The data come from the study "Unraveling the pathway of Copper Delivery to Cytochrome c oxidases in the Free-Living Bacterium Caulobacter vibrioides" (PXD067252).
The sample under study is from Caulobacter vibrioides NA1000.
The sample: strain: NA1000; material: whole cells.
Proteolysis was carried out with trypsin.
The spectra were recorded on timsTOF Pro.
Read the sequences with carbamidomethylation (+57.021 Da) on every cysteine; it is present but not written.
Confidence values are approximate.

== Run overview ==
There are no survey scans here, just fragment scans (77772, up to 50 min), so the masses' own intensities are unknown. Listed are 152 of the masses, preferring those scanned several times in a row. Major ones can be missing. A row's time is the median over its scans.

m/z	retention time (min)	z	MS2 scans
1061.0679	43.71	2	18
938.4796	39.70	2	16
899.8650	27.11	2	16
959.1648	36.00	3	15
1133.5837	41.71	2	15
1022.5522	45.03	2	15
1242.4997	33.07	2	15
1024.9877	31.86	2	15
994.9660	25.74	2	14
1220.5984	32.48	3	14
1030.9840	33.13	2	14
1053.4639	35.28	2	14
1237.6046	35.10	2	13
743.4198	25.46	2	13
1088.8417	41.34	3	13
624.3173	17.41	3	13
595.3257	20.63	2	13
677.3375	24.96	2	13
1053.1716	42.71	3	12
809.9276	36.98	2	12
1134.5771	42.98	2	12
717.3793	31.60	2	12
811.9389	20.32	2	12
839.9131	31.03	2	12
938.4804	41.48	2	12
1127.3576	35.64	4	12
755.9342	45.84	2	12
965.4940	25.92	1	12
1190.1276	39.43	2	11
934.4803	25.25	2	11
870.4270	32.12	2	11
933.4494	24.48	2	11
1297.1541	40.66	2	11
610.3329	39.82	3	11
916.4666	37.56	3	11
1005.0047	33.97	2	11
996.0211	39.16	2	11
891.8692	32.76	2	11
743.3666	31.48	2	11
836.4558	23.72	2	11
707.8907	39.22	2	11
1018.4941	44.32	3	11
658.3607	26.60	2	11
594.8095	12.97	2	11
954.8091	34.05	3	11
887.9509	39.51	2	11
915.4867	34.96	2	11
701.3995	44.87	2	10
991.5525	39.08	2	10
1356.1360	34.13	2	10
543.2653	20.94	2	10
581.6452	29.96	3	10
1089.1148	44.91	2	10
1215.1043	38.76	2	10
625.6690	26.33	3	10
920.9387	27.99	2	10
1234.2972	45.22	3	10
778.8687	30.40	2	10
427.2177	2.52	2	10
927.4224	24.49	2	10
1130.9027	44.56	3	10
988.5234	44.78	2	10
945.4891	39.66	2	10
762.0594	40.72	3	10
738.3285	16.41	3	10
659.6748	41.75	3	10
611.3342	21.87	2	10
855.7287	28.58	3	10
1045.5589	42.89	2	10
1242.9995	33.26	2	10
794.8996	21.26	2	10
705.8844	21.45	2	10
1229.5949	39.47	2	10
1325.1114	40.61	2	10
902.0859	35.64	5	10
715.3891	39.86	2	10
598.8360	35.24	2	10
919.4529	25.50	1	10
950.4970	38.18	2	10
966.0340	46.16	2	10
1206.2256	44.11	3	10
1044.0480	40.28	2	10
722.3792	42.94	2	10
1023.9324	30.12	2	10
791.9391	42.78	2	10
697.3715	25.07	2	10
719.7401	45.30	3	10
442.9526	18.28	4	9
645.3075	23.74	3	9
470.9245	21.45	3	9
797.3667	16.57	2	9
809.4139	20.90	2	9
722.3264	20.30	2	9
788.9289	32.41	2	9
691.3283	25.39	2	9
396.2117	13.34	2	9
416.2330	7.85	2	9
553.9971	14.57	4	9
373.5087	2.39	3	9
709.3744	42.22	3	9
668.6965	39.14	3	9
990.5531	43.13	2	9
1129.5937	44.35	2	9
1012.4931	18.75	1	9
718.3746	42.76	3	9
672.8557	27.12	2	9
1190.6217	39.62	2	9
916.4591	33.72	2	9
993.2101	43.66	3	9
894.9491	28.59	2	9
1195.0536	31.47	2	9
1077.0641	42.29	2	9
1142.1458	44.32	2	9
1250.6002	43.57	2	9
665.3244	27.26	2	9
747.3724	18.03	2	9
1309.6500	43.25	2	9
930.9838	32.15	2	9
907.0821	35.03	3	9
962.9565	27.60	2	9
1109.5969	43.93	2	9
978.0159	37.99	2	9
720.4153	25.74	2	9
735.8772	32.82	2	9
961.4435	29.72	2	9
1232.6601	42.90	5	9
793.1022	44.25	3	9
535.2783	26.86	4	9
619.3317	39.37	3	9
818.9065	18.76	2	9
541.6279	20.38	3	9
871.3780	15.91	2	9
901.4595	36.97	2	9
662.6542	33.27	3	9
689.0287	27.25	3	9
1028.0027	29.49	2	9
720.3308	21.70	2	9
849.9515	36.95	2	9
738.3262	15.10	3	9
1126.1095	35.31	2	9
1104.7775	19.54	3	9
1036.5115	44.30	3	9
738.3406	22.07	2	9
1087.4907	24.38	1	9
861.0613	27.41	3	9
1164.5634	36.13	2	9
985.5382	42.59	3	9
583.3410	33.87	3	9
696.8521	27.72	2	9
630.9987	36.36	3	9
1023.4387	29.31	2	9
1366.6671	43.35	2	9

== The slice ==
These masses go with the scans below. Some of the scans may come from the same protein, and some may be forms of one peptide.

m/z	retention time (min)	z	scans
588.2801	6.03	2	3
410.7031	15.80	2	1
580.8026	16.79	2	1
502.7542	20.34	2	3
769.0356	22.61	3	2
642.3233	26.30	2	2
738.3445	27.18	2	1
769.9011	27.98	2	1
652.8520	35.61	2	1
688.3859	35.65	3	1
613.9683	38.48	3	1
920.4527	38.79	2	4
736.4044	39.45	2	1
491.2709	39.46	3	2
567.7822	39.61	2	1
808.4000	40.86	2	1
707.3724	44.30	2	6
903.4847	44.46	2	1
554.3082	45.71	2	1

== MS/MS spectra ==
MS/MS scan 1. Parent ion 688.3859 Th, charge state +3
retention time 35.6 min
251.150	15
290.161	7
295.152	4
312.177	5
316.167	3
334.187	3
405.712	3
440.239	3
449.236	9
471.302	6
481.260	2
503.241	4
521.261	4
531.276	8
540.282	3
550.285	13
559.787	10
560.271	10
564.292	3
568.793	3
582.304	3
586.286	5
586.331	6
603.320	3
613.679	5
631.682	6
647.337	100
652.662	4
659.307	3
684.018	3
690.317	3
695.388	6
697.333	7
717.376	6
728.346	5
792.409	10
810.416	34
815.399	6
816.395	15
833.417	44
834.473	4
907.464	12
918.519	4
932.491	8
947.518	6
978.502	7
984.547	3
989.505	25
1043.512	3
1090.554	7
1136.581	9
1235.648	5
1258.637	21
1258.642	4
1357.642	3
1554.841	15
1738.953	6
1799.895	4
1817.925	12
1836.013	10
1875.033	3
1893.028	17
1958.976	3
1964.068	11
Fragment assignments: 471.302 -> y4+; 586.331 -> y5+; 717.376 -> y6+; 1554.841 -> y14+; 834.473 -> y15++; 1738.953 -> y16+; 1836.013 -> y17+; 918.519 -> y17++; 1893.028 -> y18+; 631.682 -> y18+++; 1964.068 -> y19+; 1875.033 -> y18-H2O+
Possible peptides:
1. VAGPALATRPVAEIMDAKPR [90%]

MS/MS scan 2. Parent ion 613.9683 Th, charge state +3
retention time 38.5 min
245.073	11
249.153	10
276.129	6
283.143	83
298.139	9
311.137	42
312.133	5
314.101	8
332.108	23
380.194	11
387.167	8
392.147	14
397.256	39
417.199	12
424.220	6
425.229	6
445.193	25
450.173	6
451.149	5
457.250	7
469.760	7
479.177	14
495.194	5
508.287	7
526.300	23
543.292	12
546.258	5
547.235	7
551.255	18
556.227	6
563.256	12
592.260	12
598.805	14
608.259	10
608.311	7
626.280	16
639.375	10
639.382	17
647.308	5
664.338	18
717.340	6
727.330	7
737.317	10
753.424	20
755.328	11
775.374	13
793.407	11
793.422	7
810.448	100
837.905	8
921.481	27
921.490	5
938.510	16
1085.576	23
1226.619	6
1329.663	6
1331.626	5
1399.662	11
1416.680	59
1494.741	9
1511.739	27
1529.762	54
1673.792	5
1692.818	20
Fragment assignments: 397.256 -> y3+; 526.300 -> y4+; 639.382 -> y5+; 753.424 -> y6+; 810.448 -> y7+; 938.510 -> y8+; 469.760 -> y8++; 1085.576 -> y9+; 543.292 -> y9++; 1329.663 -> y11+; 1416.680 -> y12+; 1529.762 -> y13+; 1692.818 -> y14+; 311.137 -> b2+; 424.220 -> b3+; 626.280 -> b5+; 755.328 -> b6+; 508.287 -> y4-H2O+; 793.422 -> y7-NH3+; 921.481 -> y8-NH3+; 598.805 -> y10-H2O++; 1399.662 -> y12-NH3+; 1511.739 -> y13-H2O+; 837.905 -> y14-H2O++; 737.317 -> b6-H2O+; 283.143 -> a2+; 727.330 -> a6+; 314.101 -> int SDE-H2O; 332.108 -> int SDE; 380.194 -> int LEH; 392.147 -> int DEF; 445.193 -> int LSDE; 479.177 -> int SDEF
Possible peptides:
1. FYLSDEFQGNLEHIK [99%]

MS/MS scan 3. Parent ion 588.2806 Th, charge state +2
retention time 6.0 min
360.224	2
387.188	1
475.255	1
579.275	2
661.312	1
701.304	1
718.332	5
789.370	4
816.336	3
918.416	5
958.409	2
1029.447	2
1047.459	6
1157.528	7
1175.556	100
Fragment assignments: 360.224 -> y4+; 475.255 -> y5+; 661.312 -> y7+; 718.332 -> y8+; 789.370 -> y9+; 918.416 -> y10+; 1047.459 -> y11+; 387.188 -> b3+; 701.304 -> b7+; 816.336 -> b8+; 958.409 -> b10+; 1029.447 -> b11+; 579.275 -> prec-H2O++; 1175.556 -> prec+
Possible peptides:
1. KEEAGADDAAAK [99%]

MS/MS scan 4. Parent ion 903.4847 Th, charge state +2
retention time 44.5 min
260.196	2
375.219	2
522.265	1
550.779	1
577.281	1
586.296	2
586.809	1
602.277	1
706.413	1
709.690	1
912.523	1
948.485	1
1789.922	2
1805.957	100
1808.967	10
Fragment assignments: 260.196 -> y2+; 375.219 -> y3+; 706.413 -> y6+; 522.265 -> b11++; 550.779 -> b12++; 586.296 -> b13++; 1805.957 -> prec+
Possible peptides:
1. RPGAEASLGGFGALFDLK [90%]

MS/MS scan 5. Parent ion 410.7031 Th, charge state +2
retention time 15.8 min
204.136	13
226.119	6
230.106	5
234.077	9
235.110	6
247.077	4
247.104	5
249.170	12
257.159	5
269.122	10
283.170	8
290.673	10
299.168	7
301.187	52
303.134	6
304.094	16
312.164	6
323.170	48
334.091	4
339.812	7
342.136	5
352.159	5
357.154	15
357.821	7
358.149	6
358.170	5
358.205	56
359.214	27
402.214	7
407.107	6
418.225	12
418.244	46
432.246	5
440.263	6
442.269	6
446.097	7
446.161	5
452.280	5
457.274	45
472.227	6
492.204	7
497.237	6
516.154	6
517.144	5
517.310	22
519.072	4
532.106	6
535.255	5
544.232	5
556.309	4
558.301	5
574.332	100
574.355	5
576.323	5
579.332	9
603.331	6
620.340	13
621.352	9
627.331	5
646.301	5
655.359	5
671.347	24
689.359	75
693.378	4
Fragment assignments: 418.244 -> y4+; 517.310 -> y5+; 574.332 -> y6+; 689.359 -> y7+; 247.077 -> b2+; 304.094 -> b3+; 671.347 -> y7-H2O+
Possible peptides:
1. MDGVAATR [99%]

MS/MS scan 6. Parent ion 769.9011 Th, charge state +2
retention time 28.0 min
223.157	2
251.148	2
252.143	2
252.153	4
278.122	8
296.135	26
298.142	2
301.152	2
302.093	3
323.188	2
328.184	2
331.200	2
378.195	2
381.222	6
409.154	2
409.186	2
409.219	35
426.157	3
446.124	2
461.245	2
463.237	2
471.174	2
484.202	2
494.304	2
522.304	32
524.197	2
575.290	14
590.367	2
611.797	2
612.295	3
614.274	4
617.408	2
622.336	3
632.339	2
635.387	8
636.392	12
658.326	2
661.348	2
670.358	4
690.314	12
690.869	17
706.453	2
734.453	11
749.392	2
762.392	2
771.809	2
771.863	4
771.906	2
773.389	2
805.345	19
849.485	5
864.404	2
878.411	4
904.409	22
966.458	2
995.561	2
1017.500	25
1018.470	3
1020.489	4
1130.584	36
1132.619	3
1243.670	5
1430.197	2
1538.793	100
Fragment assignments: 461.245 -> y4+; 575.290 -> y5+; 690.314 -> y6+; 805.345 -> y7+; 904.409 -> y8+; 1017.500 -> y9+; 1130.584 -> y10+; 1243.670 -> y11+; 622.336 -> y11++; 690.869 -> y12++; 296.135 -> b3+; 409.219 -> b4+; 522.304 -> b5+; 635.387 -> b6+; 734.453 -> b7+; 849.485 -> b8+; 278.122 -> b3-H2O+; 381.222 -> a4+; 1538.793 -> prec+; 223.157 -> int HI-CO; 251.148 -> int HI
Possible peptides:
1. SAHILIVDDNATNR [99%]

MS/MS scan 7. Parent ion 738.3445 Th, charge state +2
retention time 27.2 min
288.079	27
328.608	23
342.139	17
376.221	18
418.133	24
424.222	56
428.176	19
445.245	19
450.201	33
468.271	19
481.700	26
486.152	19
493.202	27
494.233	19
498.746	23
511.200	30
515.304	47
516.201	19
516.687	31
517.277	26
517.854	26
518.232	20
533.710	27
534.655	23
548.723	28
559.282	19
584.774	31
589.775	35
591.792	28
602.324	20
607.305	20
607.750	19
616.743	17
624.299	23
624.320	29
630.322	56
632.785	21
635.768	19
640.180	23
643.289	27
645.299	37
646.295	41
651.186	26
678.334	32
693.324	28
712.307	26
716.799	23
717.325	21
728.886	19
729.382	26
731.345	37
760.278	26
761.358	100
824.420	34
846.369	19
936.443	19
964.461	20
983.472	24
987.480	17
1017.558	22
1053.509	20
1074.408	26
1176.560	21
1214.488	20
Fragment assignments: none
Possible peptides: unknown

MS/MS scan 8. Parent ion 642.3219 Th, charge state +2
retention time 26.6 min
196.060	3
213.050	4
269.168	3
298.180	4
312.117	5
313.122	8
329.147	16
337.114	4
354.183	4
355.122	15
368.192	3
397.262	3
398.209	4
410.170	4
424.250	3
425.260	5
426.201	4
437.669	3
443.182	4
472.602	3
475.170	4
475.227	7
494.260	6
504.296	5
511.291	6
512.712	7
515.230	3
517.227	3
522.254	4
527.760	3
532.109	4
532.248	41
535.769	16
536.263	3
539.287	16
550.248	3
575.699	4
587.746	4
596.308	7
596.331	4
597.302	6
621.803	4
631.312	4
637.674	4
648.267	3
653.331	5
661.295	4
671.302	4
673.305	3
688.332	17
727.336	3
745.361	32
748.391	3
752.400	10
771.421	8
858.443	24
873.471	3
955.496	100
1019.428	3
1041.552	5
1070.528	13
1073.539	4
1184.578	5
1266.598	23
Fragment assignments: 475.227 -> y4+; 532.248 -> y5+; 631.312 -> y6+; 688.332 -> y7+; 745.361 -> y8+; 858.443 -> y9+; 955.496 -> y10+; 1070.528 -> y11+; 535.769 -> y11++; 1184.578 -> y12+; 329.147 -> b3+; 426.201 -> b4+; 539.287 -> b5+; 596.308 -> b6+; 653.331 -> b7+; 752.400 -> b8+; 515.230 -> y5-NH3+; 671.302 -> y7-NH3+; 727.336 -> y8-H2O+; 312.117 -> b3-NH3+; 522.254 -> b5-NH3+; 511.291 -> a5+
Possible peptides:
1. VNDPLGGVGGQDR [99%]

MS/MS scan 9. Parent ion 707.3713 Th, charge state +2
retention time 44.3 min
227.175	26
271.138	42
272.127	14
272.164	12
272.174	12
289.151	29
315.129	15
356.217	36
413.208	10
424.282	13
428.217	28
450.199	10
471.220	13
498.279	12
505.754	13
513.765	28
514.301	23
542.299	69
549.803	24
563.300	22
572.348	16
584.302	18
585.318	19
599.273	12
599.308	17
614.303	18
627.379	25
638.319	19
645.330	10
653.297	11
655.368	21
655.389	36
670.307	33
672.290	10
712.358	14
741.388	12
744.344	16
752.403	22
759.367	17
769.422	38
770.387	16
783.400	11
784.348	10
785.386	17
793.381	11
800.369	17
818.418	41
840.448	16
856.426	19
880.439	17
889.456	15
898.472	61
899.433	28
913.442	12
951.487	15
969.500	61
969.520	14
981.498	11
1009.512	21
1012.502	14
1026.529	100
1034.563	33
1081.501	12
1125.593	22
Fragment assignments: 289.151 -> y3+; 645.330 -> y7+; 759.367 -> y8+; 227.175 -> b2+; 356.217 -> b3+; 542.299 -> b4+; 655.389 -> b5+; 769.422 -> b6+; 898.472 -> b7+; 969.500 -> b8+; 1026.529 -> b9+; 1125.593 -> b10+; 272.127 -> y3-NH3+; 428.217 -> y5-NH3+; 752.403 -> b6-NH3+; 880.439 -> b7-H2O+; 951.487 -> b8-H2O+; 1009.512 -> b9-NH3+; 514.301 -> a4+; 315.129 -> int NEA
Possible peptides:
1. ILEWLNEAGVQAA [99%]

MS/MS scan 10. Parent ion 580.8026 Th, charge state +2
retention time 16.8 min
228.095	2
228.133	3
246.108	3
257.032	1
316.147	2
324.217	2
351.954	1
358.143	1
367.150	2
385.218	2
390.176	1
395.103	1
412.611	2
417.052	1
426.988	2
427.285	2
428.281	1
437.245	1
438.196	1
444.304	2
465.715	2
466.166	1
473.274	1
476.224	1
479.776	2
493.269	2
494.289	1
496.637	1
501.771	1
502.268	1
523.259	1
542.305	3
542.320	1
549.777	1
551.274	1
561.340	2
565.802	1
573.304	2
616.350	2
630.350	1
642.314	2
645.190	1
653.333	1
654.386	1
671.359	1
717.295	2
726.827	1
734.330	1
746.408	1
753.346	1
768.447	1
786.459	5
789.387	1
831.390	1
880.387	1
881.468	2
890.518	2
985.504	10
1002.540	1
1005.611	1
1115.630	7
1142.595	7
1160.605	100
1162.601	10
Fragment assignments: 444.304 -> y3+; 786.459 -> y6+; 1002.540 -> y8+; 501.771 -> y8++; 246.108 -> b3+; 542.305 -> y4-NH3+; 768.447 -> y6-H2O+; 385.218 -> y6-NH3++; 985.504 -> y8-NH3+; 228.095 -> b3-H2O+; 1160.605 -> prec+; 502.268 -> y8++ 13C
Possible peptides:
1. SASEVQDLRR [90%]

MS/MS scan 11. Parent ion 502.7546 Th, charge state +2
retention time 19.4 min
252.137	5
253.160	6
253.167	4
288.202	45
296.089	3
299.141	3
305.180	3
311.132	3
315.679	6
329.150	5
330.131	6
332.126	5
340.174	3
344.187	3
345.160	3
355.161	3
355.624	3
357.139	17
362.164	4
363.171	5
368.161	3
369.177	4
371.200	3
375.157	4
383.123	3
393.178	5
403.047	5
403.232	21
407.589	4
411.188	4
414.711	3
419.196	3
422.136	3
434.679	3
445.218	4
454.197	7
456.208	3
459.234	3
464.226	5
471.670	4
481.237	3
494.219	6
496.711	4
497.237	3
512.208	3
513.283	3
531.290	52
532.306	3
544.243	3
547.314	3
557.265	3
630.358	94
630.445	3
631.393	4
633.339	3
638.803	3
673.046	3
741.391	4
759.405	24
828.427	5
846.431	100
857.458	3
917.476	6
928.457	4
Relative to scan 10, this peptide measures about 156.10 Da lighter. Shifted by that mass: scan 10's y3+ to 288.202 (y2+ here), y6+ to 630.358 (y5+ here), y8+ to 846.431 (y7+ here).
Fragment assignments: 288.202 -> y2+; 403.232 -> y3+; 531.290 -> y4+; 630.358 -> y5+; 315.679 -> y5++; 759.405 -> y6+; 846.431 -> y7+; 917.476 -> y8+; 459.234 -> y8++; 375.157 -> b4+; 513.283 -> y4-H2O+; 741.391 -> y6-H2O+; 371.200 -> y6-H2O++; 828.427 -> y7-H2O+; 414.711 -> y7-H2O++; 357.139 -> b4-H2O+; 456.208 -> b5-H2O+
Possible peptides:
1. SASEVQDLR [99%]

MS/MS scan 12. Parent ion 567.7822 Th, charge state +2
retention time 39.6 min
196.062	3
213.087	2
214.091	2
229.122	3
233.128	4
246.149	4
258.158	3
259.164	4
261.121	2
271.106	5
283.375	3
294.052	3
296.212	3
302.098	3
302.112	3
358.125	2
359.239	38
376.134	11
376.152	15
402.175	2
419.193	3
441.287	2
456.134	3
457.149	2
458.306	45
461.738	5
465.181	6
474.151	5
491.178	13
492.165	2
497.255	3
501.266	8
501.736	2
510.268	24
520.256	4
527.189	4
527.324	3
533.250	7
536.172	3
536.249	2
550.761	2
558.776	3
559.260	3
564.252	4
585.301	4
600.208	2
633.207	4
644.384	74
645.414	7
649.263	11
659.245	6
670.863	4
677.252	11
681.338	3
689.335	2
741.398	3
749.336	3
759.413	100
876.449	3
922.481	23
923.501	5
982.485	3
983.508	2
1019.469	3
Fragment assignments: 359.239 -> y3+; 458.306 -> y4+; 644.384 -> y5+; 759.413 -> y6+; 922.481 -> y7+; 461.738 -> y7++; 510.268 -> y8++; 213.087 -> b2+; 376.152 -> b3+; 491.178 -> b4+; 677.252 -> b5+; 441.287 -> y4-NH3+; 741.398 -> y6-H2O+; 501.266 -> y8-H2O++; 659.245 -> b5-H2O+; 649.263 -> a5+; 558.776 -> prec-H2O++; 559.260 -> prec-NH3++; 233.128 -> int PY-CO; 261.121 -> int PY; 302.112 -> int DW
Possible peptides:
1. DPYDWVLAR [99%]

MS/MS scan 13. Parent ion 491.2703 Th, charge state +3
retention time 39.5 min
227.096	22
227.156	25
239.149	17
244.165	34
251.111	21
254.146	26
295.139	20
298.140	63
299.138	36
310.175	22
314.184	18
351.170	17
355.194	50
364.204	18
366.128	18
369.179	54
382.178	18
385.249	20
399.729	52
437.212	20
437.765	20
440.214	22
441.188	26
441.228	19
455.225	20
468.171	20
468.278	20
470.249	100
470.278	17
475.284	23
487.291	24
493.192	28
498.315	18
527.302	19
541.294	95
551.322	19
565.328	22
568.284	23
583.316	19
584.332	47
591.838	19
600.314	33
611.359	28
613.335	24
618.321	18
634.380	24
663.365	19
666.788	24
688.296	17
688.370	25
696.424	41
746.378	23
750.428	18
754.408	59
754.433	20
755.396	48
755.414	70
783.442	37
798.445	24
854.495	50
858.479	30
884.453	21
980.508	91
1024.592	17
Fragment assignments: 470.249 -> y4+; 696.424 -> y6+; 783.442 -> y7+; 854.495 -> y8+; 1024.592 -> y10+; 618.321 -> b7+; 382.178 -> y3-NH3+; 565.328 -> y5-H2O+; 475.284 -> y9-H2O++; 600.314 -> b7-H2O+
Possible peptides:
1. YAGVGGLASLLASHR [90%]

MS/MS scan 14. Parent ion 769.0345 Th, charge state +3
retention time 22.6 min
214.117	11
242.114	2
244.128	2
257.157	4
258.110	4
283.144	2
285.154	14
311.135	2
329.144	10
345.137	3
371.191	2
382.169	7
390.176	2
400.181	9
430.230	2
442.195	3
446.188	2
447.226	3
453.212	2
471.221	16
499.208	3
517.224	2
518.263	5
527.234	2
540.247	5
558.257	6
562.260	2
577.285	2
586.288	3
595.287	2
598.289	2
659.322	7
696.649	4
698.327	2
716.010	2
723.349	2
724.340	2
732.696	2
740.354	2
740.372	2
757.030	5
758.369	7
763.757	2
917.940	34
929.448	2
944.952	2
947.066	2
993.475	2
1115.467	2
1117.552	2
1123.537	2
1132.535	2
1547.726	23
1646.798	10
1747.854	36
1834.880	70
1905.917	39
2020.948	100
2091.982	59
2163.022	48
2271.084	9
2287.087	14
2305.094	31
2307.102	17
Fragment assignments: 447.226 -> y4+; 518.263 -> y5+; 595.287 -> y12++; 1547.726 -> y16+; 1646.798 -> y17+; 1747.854 -> y18+; 1834.880 -> y19+; 917.940 -> y19++; 1905.917 -> y20+; 2020.948 -> y21+; 2091.982 -> y22+; 2163.022 -> y23+; 1117.552 -> y24++; 214.117 -> b3+; 285.154 -> b4+; 400.181 -> b5+; 471.221 -> b6+; 558.257 -> b7+; 758.369 -> b9+; 244.128 -> y2-NH3+; 586.288 -> y12-H2O++; 944.952 -> y20-NH3++; 382.169 -> b5-H2O+; 453.212 -> b6-H2O+; 540.247 -> b7-H2O+; 740.354 -> b9-H2O+; 2305.094 -> prec+; 258.110 -> int AAD; 329.144 -> int AAAD
Possible peptides:
1. AAAADASTVTDAASAKDQAAADANK [99%]

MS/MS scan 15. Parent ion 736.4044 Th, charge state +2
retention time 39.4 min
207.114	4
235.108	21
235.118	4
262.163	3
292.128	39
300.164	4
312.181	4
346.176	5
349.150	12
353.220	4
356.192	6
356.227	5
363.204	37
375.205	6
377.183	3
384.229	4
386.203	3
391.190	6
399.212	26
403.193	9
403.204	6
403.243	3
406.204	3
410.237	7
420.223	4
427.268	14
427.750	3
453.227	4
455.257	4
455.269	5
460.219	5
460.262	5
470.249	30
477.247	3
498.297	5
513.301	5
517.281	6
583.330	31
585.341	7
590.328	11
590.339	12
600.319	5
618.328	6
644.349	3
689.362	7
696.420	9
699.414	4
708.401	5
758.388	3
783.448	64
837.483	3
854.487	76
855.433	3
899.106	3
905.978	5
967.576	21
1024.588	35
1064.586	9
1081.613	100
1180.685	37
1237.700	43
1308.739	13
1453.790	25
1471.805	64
The same neutral mass as scan 13, in a different charge state and at about the same time. Recurring here: scan 13's b7+, y4+, y6+, y7+, y8+ and y10+.
Fragment assignments: 312.181 -> y2+; 399.212 -> y3+; 470.249 -> y4+; 583.330 -> y5+; 696.420 -> y6+; 783.448 -> y7+; 854.487 -> y8+; 427.750 -> y8++; 967.576 -> y9+; 1024.588 -> y10+; 1081.613 -> y11+; 1180.685 -> y12+; 1237.700 -> y13+; 1308.739 -> y14+; 235.108 -> b2+; 292.128 -> b3+; 618.328 -> b7+; 689.362 -> b8+; 453.227 -> y4-NH3+; 1064.586 -> y11-NH3+; 600.319 -> b7-H2O+; 758.388 -> b9-H2O+; 207.114 -> a2+; 590.328 -> a7+; 1471.805 -> prec+
Possible peptides:
1. YAGVGGLASLLASHR [99%]

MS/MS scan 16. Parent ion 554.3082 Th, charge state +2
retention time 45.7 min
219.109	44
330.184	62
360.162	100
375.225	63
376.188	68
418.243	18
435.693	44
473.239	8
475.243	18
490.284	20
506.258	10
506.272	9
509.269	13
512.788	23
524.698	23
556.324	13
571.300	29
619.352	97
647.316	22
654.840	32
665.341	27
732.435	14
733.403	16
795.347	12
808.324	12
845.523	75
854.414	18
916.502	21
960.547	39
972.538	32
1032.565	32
Fragment assignments: 375.225 -> y3+; 619.352 -> y5+; 732.435 -> y6+; 845.523 -> y7+; 960.547 -> y8+; 376.188 -> b3+; 733.403 -> b6+; 360.162 -> int LMD
Possible peptides:
1. FDLILMDIK [99%]

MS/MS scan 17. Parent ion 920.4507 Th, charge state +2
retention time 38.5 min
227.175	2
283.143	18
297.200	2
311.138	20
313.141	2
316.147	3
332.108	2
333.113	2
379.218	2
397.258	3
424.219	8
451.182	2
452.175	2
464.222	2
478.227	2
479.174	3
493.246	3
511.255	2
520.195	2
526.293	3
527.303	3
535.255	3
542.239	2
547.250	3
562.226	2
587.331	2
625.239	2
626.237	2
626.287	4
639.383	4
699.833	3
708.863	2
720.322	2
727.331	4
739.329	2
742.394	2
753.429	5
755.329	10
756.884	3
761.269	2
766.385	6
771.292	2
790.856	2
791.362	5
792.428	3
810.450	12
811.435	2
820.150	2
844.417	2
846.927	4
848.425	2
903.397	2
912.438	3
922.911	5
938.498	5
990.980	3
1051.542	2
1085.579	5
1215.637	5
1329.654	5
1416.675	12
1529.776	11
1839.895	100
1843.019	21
The same neutral mass as scan 2, in a different charge state and at about the same time. Recurring here: that scan's y5+, y6+, y7+, y8+, y9+, y11+, y12+ and y13+.
Fragment assignments: 397.258 -> y3+; 526.293 -> y4+; 639.383 -> y5+; 753.429 -> y6+; 810.450 -> y7+; 938.498 -> y8+; 1085.579 -> y9+; 1329.654 -> y11+; 1416.675 -> y12+; 1529.776 -> y13+; 846.927 -> y14++; 311.138 -> b2+; 424.219 -> b3+; 511.255 -> b4+; 626.287 -> b5+; 755.329 -> b6+; 790.856 -> b13++; 792.428 -> y7-H2O+; 699.833 -> y12-H2O++; 756.884 -> y13-NH3++; 493.246 -> b4-H2O+; 283.143 -> a2+; 727.331 -> a6+; 1839.895 -> prec+; 332.108 -> int SDE
Possible peptides:
1. FYLSDEFQGNLEHIK [99%]

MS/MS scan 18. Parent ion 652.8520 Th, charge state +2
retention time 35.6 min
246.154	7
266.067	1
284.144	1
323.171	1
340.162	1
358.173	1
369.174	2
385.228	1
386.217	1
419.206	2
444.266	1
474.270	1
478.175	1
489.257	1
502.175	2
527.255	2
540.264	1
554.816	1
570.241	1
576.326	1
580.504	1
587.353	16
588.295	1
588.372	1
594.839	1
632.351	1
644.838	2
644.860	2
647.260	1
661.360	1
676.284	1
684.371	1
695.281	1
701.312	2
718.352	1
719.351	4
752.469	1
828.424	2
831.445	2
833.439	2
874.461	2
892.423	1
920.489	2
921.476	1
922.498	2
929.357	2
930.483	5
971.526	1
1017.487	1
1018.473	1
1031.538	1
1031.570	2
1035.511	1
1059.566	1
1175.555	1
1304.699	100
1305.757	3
Fragment assignments: 246.154 -> y2+; 474.270 -> y4+; 587.353 -> y5+; 920.489 -> y8+; 1035.511 -> y9+; 718.352 -> b6+; 831.445 -> b7+; 1059.566 -> b9+; 358.173 -> y3-NH3+; 684.371 -> y6-H2O+; 1017.487 -> y9-H2O+; 1018.473 -> y9-NH3+; 701.312 -> b6-NH3+; 1304.699 -> prec+
Possible peptides:
1. LRDFADLVEAR [99%]

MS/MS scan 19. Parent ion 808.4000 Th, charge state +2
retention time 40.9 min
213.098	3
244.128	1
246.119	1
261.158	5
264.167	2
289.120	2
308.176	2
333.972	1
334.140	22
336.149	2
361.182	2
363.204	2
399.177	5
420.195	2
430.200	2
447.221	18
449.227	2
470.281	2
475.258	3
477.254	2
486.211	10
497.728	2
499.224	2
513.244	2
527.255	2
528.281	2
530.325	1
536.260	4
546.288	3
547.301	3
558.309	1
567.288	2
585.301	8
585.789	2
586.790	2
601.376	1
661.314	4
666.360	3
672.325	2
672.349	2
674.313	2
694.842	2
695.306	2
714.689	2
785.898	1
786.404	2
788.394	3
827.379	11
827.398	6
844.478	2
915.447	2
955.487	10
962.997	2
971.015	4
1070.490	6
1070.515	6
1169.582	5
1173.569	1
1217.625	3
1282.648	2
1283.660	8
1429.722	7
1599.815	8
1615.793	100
Fragment assignments: 213.098 -> y2+; 399.177 -> y3+; 486.211 -> y4+; 827.379 -> y7+; 955.487 -> y8+; 1070.515 -> y9+; 1169.582 -> y10+; 585.301 -> y10++; 1282.648 -> y11+; 1429.722 -> y12+; 334.140 -> b3+; 447.221 -> b4+; 546.288 -> b5+; 661.314 -> b6+; 1217.625 -> b11+; 527.255 -> y9-NH3++; 528.281 -> b5-H2O+; 1615.793 -> prec+; 470.281 -> int KPMI; 475.258 -> int FLVD
Possible peptides:
1. DAFLVDKPMISWGH [99%]

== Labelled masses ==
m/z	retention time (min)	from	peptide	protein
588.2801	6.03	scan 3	KEEAGADDAAAK	Lipoprotein (A0A0H3IXN5)
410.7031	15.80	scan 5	MDGVAATR	CBS pair-family sensor histidine kinase/receiver domain protein (A0A0H3CCV4)
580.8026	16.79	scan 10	SASEVQDLRR	Helix-turn-helix transcriptional regulator (A0A0H3C777)
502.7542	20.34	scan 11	SASEVQDLR	Helix-turn-helix transcriptional regulator (A0A0H3C777)
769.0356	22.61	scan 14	AAAADASTVTDAASAKDQAAADANK	Lipoprotein (A0A0H3IXN5)
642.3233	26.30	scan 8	VNDPLGGVGGQDR	CBS pair-family sensor histidine kinase/receiver domain protein (A0A0H3CCV4)
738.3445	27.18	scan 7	unknown	-
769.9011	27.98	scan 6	SAHILIVDDNATNR	CBS pair-family sensor histidine kinase/receiver domain protein (A0A0H3CCV4)
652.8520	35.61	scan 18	LRDFADLVEAR	CBS pair-family sensor histidine kinase/receiver domain protein (A0A0H3CCV4)
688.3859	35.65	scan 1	VAGPALATRPVAEIMDAKPR	CBS pair-family sensor histidine kinase/receiver domain protein (A0A0H3CCV4)
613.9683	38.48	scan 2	FYLSDEFQGNLEHIK	Sulfotransferase family protein (A0A0H3C5R1)
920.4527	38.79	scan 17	FYLSDEFQGNLEHIK	Sulfotransferase family protein (A0A0H3C5R1)
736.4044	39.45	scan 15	YAGVGGLASLLASHR	CBS pair-family sensor histidine kinase/receiver domain protein (A0A0H3CCV4)
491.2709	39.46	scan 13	YAGVGGLASLLASHR	CBS pair-family sensor histidine kinase/receiver domain protein (A0A0H3CCV4)
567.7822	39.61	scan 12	DPYDWVLAR	Sulfotransferase family protein (A0A0H3C5R1)
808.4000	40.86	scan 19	DAFLVDKPMISWGH	Sulfotransferase family protein (A0A0H3C5R1)
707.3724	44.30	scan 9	ILEWLNEAGVQAA	Thioredoxin (A0A0H3CDN9)
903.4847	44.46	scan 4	RPGAEASLGGFGALFDLK	purM
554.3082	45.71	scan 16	FDLILMDIK	CBS pair-family sensor histidine kinase/receiver domain protein (A0A0H3CCV4)

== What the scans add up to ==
- Scans 1, 5, 6, 8, 13, 15, 16 and 18: 7 peptides of CBS pair-family sensor histidine kinase/receiver domain protein (CCNA_03265, A0A0H3CCV4). These scans cover residues 59-78, 114-128, 212-222, 306-318, 379-392, 424-432 and 436-443 of its 510 residues.
- Scans 2, 12, 17 and 19: 3 peptides of Sulfotransferase family protein (CCNA_01156, A0A0H3C5R1). These scans cover residues 70-83, 105-113 and 116-130 of its 261 residues.
- Scans 3 and 14: 2 peptides of Lipoprotein (CCNA_03938, A0A0H3IXN5). These scans cover residues 27-63 of its 108 residues.
- Scans 10 and 11: 2 peptides of Helix-turn-helix transcriptional regulator (CCNA_01058, A0A0H3C777). These scans cover residues 9-18 of its 99 residues.